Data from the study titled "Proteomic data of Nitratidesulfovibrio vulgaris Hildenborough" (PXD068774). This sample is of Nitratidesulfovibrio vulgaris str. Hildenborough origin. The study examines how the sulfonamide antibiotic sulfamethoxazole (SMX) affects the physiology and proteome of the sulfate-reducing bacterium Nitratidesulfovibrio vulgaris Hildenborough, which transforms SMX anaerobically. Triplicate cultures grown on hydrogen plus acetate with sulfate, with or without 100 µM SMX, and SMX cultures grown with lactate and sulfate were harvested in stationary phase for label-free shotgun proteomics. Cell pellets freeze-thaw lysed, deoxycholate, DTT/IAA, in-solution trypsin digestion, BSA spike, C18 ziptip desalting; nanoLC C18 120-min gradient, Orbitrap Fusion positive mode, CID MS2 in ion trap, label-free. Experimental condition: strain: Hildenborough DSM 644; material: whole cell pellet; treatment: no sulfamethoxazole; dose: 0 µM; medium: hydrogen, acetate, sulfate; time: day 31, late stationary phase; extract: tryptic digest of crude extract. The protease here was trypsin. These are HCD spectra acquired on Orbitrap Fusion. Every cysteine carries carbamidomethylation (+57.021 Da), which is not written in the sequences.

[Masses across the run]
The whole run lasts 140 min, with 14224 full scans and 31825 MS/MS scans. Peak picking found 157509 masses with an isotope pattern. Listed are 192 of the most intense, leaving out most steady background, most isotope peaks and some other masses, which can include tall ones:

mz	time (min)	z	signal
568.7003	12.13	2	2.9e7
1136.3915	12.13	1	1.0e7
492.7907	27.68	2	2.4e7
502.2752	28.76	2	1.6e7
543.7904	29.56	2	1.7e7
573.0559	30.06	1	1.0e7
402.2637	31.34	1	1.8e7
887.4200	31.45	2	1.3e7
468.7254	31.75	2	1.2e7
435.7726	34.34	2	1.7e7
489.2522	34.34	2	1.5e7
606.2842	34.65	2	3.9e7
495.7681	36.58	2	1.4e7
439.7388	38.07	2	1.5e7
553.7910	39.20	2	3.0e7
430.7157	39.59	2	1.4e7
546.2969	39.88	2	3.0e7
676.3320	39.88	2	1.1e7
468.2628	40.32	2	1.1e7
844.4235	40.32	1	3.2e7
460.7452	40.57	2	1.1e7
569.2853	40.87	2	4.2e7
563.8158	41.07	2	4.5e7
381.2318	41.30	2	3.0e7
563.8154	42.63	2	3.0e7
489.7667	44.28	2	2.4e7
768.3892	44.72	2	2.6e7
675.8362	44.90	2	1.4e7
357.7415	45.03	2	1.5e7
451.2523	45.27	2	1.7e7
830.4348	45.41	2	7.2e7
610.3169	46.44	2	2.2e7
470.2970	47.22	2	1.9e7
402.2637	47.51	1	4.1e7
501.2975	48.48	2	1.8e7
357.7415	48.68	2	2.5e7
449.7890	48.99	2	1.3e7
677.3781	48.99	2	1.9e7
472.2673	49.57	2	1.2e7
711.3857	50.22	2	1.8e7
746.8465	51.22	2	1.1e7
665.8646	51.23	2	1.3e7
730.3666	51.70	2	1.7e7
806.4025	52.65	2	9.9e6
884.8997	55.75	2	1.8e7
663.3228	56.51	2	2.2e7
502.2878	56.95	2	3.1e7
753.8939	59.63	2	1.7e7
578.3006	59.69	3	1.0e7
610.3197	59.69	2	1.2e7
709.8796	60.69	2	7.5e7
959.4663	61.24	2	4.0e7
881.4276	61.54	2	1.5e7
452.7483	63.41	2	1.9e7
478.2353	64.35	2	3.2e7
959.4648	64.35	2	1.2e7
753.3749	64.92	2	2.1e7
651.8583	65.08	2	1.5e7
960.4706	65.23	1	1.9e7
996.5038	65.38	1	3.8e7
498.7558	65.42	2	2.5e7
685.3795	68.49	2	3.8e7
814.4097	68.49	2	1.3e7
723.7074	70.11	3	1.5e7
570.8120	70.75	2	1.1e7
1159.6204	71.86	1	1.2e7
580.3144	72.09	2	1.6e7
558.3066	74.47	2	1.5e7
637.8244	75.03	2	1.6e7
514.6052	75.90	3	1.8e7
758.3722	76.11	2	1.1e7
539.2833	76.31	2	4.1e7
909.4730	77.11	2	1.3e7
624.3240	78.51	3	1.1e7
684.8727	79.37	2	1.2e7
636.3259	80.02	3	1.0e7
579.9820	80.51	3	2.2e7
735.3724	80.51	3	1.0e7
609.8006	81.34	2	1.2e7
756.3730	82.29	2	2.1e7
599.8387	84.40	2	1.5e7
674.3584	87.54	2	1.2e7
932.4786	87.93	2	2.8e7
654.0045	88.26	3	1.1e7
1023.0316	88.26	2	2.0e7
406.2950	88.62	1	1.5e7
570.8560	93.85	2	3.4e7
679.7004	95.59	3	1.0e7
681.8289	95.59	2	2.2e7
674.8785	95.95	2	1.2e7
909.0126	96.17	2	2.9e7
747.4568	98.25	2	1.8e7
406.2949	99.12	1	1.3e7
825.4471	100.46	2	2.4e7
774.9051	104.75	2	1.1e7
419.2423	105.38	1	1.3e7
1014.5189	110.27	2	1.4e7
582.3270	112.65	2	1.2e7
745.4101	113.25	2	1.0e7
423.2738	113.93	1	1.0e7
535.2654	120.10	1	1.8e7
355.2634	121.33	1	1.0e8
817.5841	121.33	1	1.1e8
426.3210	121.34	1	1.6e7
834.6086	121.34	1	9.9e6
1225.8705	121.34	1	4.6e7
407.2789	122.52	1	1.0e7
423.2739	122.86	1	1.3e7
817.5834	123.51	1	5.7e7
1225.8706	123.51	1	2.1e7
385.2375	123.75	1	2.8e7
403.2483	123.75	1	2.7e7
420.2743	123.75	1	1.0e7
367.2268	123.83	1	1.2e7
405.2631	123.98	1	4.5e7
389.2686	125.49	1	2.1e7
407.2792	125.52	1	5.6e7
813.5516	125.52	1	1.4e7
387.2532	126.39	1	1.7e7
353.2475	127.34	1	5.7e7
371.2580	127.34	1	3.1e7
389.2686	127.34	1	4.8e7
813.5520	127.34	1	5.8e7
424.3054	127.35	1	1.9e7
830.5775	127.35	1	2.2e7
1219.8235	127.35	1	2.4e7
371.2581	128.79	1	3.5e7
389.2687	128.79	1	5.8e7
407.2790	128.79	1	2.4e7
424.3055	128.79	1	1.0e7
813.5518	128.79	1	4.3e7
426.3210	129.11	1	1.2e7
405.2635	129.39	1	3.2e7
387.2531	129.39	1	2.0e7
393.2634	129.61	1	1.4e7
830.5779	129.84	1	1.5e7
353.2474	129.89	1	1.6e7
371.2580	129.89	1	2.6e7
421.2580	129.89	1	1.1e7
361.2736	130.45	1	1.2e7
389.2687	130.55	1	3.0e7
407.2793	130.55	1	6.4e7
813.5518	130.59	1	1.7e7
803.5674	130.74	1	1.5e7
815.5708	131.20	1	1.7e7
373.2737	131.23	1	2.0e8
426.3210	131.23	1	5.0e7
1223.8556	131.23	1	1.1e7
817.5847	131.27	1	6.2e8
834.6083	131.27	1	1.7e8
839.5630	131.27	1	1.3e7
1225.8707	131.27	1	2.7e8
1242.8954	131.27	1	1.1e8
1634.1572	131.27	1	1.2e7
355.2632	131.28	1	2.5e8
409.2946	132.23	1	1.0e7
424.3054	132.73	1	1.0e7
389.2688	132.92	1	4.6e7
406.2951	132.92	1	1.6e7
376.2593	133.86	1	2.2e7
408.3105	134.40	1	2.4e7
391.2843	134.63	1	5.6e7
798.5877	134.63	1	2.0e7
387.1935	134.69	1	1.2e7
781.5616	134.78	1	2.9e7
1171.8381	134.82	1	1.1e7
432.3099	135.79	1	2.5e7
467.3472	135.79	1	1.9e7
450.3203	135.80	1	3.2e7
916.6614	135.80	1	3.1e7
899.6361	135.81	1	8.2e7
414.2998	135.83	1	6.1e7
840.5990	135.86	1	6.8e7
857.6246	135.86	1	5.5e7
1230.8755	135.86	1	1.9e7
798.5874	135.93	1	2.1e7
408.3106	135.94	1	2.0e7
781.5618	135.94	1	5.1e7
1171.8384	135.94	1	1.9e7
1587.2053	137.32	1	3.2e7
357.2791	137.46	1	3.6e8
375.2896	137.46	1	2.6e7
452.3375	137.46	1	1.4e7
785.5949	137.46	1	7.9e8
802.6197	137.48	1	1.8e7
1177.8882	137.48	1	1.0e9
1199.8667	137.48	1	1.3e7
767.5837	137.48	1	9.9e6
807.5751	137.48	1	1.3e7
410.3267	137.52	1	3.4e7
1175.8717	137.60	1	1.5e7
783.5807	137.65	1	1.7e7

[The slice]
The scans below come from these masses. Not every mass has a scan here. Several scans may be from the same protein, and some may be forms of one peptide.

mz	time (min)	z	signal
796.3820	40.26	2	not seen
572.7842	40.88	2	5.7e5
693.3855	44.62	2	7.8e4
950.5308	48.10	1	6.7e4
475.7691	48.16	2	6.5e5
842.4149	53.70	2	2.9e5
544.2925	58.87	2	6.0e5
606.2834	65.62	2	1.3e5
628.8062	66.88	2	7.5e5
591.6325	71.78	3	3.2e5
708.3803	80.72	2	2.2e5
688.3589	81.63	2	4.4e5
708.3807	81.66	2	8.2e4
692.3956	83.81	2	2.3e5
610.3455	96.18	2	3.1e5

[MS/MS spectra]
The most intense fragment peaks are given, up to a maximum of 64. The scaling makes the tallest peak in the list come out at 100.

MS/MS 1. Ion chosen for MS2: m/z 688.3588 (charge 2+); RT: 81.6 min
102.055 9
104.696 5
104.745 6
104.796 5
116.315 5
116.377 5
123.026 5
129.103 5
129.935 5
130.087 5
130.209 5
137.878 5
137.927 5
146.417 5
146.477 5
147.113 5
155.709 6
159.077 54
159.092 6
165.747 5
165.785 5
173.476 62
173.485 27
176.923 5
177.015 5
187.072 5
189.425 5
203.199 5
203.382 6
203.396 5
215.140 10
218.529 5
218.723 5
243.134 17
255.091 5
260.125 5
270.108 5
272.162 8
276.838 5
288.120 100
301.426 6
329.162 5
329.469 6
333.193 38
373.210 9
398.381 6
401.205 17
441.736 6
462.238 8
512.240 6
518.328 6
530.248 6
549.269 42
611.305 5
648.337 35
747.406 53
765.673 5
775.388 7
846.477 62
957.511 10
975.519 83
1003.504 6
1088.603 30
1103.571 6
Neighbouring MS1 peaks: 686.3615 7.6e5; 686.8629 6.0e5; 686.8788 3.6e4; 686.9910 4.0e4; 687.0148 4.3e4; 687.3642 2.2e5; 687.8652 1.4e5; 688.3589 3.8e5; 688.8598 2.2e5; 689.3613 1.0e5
Ion assignments: 147.113 y1, 333.193 y2, 462.238 y3, 549.269 y4, 648.337 y5, 747.406 y6, 846.477 y7, 975.519 y8, 1088.603 y9, 159.077 b2, 288.120 b3, 401.205 b4, 530.248 b5, 129.103 y1-H2O, 130.087 y1-NH3, 957.511 y8-H2O, 270.108 b3-H2O, 512.240 b5-H2O, 611.305 b6-H2O, 260.125 a3, 373.210 a4, 187.072 internal-GE, 215.140 internal-EI-CO, 243.134 internal-EI, 102.055 imm(E), 159.092 imm(W)
Likeliest peptide: TGEIEVVVSEWK
Confidence: confident

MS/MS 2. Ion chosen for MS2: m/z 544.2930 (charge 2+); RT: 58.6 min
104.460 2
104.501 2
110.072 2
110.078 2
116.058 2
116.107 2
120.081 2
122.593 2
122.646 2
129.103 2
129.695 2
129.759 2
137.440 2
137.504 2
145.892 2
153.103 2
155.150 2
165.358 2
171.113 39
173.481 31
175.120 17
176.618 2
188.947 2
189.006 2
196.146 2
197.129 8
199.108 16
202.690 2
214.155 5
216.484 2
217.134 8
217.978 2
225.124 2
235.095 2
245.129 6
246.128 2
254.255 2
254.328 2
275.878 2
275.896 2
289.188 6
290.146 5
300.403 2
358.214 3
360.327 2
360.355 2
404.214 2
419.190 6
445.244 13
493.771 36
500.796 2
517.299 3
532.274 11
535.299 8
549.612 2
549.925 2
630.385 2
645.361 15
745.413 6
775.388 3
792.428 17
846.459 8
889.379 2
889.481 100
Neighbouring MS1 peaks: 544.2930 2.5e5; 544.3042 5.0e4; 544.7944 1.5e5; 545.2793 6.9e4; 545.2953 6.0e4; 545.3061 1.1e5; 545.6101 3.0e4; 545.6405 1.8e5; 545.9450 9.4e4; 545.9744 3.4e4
Ion assignments: 175.120 y1, 290.146 y2, 419.190 y3, 532.274 y4, 645.361 y5, 792.428 y6, 889.481 y7, 445.244 y7++, 493.771 y8++, 199.108 b2, 171.113 a2, 217.134 internal-PF-CO, 245.129 internal-PF, 358.214 internal-PFL, 120.081 imm(F)
Likeliest peptide: TPPFLIEDR
Confidence: confident
Further peaks fit a co-eluting peptide: QITDLLDAAK (2+, m/z 544.30): 289.188 y3, 404.214 y4, 517.299 y5, 630.385 y6, 745.413 y7, 846.459 y8

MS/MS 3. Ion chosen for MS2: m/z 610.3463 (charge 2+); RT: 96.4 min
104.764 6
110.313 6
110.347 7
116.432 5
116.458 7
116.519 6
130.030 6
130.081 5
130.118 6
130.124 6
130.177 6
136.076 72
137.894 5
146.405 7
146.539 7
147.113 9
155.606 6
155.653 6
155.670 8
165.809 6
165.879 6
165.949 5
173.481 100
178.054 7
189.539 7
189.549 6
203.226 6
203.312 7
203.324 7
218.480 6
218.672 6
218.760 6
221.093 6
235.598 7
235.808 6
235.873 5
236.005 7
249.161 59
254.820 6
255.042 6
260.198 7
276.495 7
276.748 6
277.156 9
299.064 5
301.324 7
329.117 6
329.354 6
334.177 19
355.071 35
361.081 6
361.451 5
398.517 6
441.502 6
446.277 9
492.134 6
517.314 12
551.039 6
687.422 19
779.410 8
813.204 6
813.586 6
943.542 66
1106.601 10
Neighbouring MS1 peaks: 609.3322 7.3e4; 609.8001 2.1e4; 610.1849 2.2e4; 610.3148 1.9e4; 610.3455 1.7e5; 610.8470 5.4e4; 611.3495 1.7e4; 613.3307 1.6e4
Ion assignments: 147.113 y1, 260.198 y2, 446.277 y3, 517.314 y4, 687.422 y6, 943.542 y9, 1106.601 y10, 277.156 b2, 334.177 b3, 249.161 a2, 136.076 imm(Y)
Likeliest peptide: IYGAQGLAWIK
Confidence: confident

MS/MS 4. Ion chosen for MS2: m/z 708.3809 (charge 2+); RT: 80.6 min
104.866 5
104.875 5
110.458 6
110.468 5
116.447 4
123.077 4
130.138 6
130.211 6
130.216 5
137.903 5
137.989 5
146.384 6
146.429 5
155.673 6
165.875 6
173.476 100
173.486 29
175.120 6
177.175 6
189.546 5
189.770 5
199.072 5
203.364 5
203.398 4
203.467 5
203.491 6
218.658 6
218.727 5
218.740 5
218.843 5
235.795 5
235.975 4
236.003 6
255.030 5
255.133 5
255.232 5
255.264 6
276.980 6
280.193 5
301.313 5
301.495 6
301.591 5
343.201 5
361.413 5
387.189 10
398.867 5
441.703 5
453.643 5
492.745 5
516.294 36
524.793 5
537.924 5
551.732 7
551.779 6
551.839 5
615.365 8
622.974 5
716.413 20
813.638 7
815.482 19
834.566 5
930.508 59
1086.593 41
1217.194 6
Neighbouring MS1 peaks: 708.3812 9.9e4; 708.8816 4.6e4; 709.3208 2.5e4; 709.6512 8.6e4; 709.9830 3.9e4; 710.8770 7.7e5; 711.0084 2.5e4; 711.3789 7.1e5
Ion assignments: 175.120 y1, 516.294 y4, 615.365 y5, 716.413 y6, 815.482 y7, 930.508 y8, 1086.593 y10, 387.189 b4, 199.072 b2-H2O
Likeliest peptide: DTLGVDVTVPFPR
Confidence: confident

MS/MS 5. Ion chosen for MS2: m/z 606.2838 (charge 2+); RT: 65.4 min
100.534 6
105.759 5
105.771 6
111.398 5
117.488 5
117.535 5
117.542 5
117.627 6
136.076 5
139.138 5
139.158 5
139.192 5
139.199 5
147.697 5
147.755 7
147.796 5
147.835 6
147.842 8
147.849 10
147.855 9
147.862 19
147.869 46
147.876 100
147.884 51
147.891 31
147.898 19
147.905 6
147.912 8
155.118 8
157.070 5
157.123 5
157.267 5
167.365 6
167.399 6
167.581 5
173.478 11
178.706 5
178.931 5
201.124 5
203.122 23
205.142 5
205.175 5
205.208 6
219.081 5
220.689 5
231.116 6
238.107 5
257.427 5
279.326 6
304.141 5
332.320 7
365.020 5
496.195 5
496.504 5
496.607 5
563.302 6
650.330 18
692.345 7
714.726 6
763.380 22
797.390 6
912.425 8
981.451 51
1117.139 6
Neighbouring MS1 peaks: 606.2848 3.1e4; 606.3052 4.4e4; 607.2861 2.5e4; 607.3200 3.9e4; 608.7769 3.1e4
Ion assignments: 563.302 y5, 692.345 y6, 763.380 y7, 981.451 y9, 231.116 b2, 203.122 a2
Likeliest peptide: VMSMAEGLMSR
Confidence: probable

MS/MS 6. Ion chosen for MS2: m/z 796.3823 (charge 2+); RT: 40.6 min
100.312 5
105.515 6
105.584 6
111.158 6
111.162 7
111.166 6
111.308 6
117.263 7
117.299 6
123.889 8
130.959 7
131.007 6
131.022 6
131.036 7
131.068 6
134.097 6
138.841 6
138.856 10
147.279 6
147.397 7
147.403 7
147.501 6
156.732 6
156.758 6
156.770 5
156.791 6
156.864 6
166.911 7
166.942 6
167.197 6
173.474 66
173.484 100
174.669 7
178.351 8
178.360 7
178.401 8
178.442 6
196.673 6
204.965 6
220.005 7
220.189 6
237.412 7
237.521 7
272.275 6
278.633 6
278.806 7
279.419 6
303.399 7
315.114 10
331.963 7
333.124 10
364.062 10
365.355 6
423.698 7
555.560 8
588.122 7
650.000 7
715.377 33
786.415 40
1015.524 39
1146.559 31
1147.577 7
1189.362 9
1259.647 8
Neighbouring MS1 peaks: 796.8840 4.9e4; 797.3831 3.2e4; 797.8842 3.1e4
Ion assignments: 715.377 y7, 786.415 y8, 1015.524 y10, 1146.559 y11, 1259.647 y12, 333.124 b3, 315.114 b3-H2O
Likeliest peptide: ATCLMTQAPDAVSAR
Confidence: probable

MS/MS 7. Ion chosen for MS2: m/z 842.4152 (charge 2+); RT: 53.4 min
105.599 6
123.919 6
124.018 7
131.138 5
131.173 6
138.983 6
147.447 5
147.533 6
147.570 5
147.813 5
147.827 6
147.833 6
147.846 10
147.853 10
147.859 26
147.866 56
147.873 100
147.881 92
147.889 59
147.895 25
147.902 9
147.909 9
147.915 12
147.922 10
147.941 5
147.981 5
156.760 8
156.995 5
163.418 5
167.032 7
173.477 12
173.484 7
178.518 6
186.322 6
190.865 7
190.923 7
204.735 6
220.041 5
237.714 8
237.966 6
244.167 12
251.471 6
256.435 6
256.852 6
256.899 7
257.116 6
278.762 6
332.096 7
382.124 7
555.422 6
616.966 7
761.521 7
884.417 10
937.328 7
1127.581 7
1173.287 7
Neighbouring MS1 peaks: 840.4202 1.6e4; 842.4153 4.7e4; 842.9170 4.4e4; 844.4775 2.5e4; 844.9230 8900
Ion assignments: 244.167 y2, 1127.581 y10
Likeliest peptide: IQEEGPPNELFADPK
Confidence: unlikely

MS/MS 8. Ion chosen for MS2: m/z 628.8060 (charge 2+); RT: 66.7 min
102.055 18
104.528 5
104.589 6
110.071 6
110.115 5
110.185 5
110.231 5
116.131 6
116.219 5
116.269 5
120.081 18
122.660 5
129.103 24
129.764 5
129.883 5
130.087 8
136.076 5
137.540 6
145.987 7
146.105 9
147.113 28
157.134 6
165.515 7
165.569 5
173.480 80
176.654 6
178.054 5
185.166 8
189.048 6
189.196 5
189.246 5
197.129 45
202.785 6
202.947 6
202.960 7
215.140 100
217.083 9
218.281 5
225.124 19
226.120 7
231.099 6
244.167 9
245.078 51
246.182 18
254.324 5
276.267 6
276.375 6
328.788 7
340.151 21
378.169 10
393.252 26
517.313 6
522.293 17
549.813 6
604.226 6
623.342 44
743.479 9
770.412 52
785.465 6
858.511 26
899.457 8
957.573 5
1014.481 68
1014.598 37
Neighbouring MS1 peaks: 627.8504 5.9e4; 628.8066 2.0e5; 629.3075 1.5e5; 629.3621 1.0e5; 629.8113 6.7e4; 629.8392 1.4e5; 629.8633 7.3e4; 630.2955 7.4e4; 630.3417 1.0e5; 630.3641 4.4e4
Ion assignments: 147.113 y1, 246.182 y2, 393.252 y3, 522.293 y4, 623.342 y5, 770.412 y6, 899.457 y7, 1014.481 y8, 129.103 y1-H2O, 130.087 y1-NH3, 225.124 b2-H2O, 340.151 b3-H2O, 102.055 a1, 215.140 a2, 217.083 internal-DE-CO, 231.099 internal-TE, 245.078 internal-DE, 378.169 internal-EFT, 120.081 imm(F)
Likeliest peptide: EIDEFTEFVK
Confidence: confident
Further peaks fit a co-eluting peptide: DKGVDLIVVGSR (2+, m/z 629.36): 517.313 y5, 743.479 y7, 858.511 y8, 957.573 y9, 1014.598 y10

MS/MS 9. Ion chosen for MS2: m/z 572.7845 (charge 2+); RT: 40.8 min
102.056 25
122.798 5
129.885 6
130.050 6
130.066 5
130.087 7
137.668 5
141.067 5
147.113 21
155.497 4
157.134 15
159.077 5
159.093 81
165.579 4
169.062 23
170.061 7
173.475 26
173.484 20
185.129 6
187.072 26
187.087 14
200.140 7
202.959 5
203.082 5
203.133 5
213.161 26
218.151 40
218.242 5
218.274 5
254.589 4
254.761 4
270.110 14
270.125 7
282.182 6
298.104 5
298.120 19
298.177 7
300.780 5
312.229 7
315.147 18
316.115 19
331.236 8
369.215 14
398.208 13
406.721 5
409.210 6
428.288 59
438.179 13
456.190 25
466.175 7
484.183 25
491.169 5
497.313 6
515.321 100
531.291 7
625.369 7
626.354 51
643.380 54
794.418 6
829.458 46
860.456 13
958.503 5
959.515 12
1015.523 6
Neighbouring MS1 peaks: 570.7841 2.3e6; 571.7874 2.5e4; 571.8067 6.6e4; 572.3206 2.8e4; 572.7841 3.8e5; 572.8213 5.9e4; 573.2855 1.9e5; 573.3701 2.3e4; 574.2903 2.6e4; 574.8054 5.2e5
Ion assignments: 147.113 y1, 218.151 y2, 331.236 y3, 428.288 y4, 515.321 y5, 643.380 y6, 829.458 y7, 958.503 y8, 1015.523 y9, 187.072 b2, 316.115 b3, 130.087 y1-NH3, 200.140 y2-H2O, 497.313 y5-H2O, 625.369 y6-H2O, 626.354 y6-NH3, 406.721 y7-NH3++, 169.062 b2-H2O, 298.104 b3-H2O, 484.183 b4-H2O, 102.056 a1, 159.077 a2, 157.134 internal-IA-CO, 185.129 internal-IA, 282.182 internal-PIA, 298.177 internal-SPI, 315.147 internal-WQ, 369.215 internal-SPIA, 159.093 imm(W)
Likeliest peptide: EGEWQSPIAK
Confidence: confident

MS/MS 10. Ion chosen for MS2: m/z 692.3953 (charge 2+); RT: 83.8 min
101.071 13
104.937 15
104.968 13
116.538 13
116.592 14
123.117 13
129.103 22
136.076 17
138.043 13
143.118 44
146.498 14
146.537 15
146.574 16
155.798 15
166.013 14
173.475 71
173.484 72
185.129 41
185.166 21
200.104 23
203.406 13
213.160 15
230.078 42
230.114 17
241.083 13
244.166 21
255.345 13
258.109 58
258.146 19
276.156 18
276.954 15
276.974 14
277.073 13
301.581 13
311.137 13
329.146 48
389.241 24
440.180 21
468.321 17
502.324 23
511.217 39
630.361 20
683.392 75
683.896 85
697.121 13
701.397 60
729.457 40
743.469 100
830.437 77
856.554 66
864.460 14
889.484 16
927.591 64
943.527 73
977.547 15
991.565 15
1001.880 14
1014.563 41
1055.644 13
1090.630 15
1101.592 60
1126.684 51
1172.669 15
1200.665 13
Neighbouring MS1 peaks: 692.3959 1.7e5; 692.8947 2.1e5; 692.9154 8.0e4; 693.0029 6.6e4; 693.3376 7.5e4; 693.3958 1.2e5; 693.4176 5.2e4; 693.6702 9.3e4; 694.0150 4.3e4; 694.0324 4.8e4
Ion assignments: 276.156 y2, 389.241 y3, 502.324 y4, 743.469 y7, 856.554 y8, 927.591 y9, 1055.644 y10, 1126.684 y11, 258.109 b2, 329.146 b3, 129.103 y1-H2O, 258.146 y2-H2O, 241.083 b2-NH3, 311.137 b3-H2O, 440.180 b4-NH3, 511.217 b5-NH3, 864.460 b9-H2O, 977.547 b10-H2O, 1090.630 b11-H2O, 101.071 a1, 230.114 a2, 683.392 parent-H2O++, 200.104 internal-AQ, 683.896 parent-H2O++ 13C
Likeliest peptide: QEAQALGLALLEK
Confidence: confident
Further peaks fit a co-eluting peptide: LAVSALEAGVDALR (2+, m/z 692.89): 185.129 b2, 630.361 y6, 701.397 y7, 830.437 y8, 943.527 y9, 1014.563 y10, 1101.592 y11, 1200.665 y12

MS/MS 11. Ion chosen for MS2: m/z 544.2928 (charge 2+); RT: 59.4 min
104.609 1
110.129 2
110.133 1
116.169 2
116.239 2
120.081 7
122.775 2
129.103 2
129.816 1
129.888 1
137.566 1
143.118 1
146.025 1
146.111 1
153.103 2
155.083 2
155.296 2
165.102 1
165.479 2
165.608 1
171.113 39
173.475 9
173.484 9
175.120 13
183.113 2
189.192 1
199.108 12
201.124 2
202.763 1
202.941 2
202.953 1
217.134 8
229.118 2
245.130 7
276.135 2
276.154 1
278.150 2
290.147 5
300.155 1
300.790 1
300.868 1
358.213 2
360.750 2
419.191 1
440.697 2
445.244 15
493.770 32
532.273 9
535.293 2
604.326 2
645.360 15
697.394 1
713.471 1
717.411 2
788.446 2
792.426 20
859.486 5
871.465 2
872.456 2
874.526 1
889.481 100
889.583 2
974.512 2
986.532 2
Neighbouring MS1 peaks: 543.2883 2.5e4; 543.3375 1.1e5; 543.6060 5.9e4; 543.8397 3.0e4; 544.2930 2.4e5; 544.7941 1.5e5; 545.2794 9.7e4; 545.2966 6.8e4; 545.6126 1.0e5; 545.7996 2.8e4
Same precursor as scan 2. The peaks in common include scan 2's y2, y3, y4, y5, y6, y7, y7++ and y8++.
Ion assignments: 175.120 y1, 290.147 y2, 419.191 y3, 532.273 y4, 645.360 y5, 792.426 y6, 889.481 y7, 445.244 y7++, 986.532 y8, 493.770 y8++, 199.108 b2, 871.465 y7-H2O, 872.456 y7-NH3, 278.150 b3-H2O, 171.113 a2, 535.293 parent-H2O++, 217.134 internal-PF-CO, 245.130 internal-PF, 358.213 internal-PFL, 697.394 internal-PPFLIE, 120.081 imm(F)
Likeliest peptide: TPPFLIEDR
Confidence: confident

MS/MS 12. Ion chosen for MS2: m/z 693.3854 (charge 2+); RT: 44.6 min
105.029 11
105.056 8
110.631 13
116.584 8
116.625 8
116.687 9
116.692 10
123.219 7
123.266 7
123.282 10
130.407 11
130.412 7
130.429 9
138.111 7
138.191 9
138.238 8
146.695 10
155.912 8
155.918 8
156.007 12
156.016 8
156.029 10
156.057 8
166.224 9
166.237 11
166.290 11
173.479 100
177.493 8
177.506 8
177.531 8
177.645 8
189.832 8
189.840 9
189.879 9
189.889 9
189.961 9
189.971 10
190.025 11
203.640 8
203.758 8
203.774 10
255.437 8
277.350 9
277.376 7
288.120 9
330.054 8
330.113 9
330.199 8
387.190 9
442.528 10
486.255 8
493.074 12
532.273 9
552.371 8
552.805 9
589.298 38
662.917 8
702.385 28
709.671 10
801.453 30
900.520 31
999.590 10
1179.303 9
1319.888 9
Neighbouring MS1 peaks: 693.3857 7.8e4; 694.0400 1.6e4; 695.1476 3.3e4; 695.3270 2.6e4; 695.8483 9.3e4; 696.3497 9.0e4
Ion assignments: 532.273 y6, 589.298 y7, 702.385 y8, 801.453 y9, 900.520 y10, 999.590 y11, 288.120 b3, 387.190 b4, 486.255 b5
Likeliest peptide: TGEVVVVIGPSGSGK
Confidence: confident

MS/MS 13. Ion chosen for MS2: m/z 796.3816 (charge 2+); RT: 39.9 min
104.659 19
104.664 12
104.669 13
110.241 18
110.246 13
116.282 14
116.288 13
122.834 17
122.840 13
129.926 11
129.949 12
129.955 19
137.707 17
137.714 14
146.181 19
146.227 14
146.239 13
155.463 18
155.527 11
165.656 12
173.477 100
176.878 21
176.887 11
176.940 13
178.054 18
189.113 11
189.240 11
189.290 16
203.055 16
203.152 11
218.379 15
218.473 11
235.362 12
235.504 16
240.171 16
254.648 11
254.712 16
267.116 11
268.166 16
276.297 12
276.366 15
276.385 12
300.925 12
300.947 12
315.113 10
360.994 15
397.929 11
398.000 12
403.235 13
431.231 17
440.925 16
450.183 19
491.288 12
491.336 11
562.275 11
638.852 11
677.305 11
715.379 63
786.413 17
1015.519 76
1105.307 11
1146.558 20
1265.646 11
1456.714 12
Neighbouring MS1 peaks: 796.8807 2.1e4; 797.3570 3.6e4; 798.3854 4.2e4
Same precursor as scan 6. Recurring here: scan 6's y7, y8, y10 and y11.
Ion assignments: 715.379 y7, 786.413 y8, 1015.519 y10, 1146.558 y11, 315.113 b3-H2O
Likeliest peptide: ATCLMTQAPDAVSAR
Confidence: probable

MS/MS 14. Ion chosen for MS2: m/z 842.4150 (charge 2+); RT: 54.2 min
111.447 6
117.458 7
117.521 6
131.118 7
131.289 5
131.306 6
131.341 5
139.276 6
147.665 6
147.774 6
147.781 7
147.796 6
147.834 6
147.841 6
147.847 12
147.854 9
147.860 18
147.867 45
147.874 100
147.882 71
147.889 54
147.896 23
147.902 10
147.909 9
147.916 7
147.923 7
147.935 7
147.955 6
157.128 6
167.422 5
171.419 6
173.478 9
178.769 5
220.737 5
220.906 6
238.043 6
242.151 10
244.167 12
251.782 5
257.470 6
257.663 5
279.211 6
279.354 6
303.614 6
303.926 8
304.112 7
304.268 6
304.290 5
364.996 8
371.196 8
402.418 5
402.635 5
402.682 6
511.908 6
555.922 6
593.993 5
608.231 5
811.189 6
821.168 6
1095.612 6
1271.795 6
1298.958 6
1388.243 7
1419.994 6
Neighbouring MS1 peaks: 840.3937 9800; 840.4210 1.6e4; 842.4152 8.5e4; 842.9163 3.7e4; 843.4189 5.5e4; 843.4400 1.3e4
Ion assignments: no ion series assigned
Likeliest peptide: none found

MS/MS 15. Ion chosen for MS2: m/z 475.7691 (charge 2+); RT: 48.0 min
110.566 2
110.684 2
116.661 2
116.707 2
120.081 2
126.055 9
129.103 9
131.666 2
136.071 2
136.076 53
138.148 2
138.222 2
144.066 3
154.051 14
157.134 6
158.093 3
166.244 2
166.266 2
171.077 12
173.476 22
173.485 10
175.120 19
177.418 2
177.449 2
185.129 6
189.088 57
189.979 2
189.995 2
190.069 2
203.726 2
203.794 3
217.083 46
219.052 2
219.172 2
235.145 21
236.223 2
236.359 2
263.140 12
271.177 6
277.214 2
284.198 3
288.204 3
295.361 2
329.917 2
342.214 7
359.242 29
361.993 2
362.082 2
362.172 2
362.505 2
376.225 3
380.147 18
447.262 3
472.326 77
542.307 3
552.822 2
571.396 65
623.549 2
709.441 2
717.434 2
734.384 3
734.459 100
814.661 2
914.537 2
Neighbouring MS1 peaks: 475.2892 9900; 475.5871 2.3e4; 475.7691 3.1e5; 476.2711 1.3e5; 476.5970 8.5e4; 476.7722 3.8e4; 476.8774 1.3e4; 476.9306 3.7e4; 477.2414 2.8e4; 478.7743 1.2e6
Ion assignments: 175.120 y1, 288.204 y2, 359.242 y3, 472.326 y4, 571.396 y5, 734.459 y6, 217.083 b2, 380.147 b3, 158.093 y1-NH3, 271.177 y2-NH3, 342.214 y3-NH3, 717.434 y6-NH3, 189.088 a2, 157.134 internal-LA-CO, 185.129 internal-LA, 235.145 internal-YV-CO, 263.140 internal-YV, 284.198 internal-VLA, 376.225 internal-YVL, 447.262 internal-YVLA, 136.076 imm(Y)
Likeliest peptide: SEYVLAIR
Confidence: confident

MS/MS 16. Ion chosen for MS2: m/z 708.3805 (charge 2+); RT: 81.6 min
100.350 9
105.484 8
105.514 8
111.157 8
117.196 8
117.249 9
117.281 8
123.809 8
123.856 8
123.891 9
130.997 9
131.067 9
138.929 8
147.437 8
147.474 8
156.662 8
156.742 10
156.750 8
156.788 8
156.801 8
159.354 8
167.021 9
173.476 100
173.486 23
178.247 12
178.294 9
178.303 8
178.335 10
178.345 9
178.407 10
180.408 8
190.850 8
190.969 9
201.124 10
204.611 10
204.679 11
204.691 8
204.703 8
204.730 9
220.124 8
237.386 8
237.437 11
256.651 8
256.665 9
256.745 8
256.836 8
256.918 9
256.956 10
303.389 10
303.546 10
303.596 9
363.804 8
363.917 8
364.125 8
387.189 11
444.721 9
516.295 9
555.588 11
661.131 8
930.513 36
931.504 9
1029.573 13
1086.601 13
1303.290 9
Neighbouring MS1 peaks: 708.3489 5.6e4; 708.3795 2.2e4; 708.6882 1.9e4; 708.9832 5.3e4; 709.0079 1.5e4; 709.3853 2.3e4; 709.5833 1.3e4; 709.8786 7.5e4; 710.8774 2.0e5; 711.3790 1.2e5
The same precursor as scan 4. The peaks in common include scan 4's b4, y4, y8 and y10.
Ion assignments: 516.295 y4, 930.513 y8, 1029.573 y9, 1086.601 y10, 387.189 b4
Likeliest peptide: DTLGVDVTVPFPR
Confidence: probable

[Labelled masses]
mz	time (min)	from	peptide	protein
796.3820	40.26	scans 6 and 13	ATCLMTQAPDAVSAR	aspS
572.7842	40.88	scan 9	EGEWQSPIAK	aspS
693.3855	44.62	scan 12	TGEVVVVIGPSGSGK	Glutamine ABC transporter, ATP-binding protein (Q72FV8)
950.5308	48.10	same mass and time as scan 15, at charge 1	SEYVLAIR	aspS
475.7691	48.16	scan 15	SEYVLAIR	aspS
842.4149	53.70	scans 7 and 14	IQEEGPPNELFADPK (only a guess)	Glutamine ABC transporter, ATP-binding protein (Q72FV8), if the peptide is right
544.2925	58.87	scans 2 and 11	TPPFLIEDR	aspS
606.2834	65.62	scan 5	VMSMAEGLMSR	aspS
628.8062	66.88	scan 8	EIDEFTEFVK	aspS
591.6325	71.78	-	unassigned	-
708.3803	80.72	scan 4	DTLGVDVTVPFPR	aspS
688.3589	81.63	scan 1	TGEIEVVVSEWK	aspS
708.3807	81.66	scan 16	DTLGVDVTVPFPR	aspS
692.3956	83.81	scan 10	QEAQALGLALLEK	Glutamine ABC transporter, ATP-binding protein (Q72FV8)
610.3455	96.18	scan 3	IYGAQGLAWIK	aspS

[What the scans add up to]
- Scans 1, 2, 3, 4, 5, 6, 8, 9, 11, 13, 15 and 16: 9 peptides of Aspartate--tRNA(Asp/Asn) ligase (aspS, Q725Q7). These scans cover residues 88-95, 112-123, 130-138, 269-279, 283-295, 354-374, 377-386 and 577-591 of its 610 residues.
- Scans 10 and 12: 2 peptides of Glutamine ABC transporter, ATP-binding protein (DVU_0105, Q72FV8). These scans cover residues 29-43 and 114-126 of its 244 residues. Scan 7 may belong here too.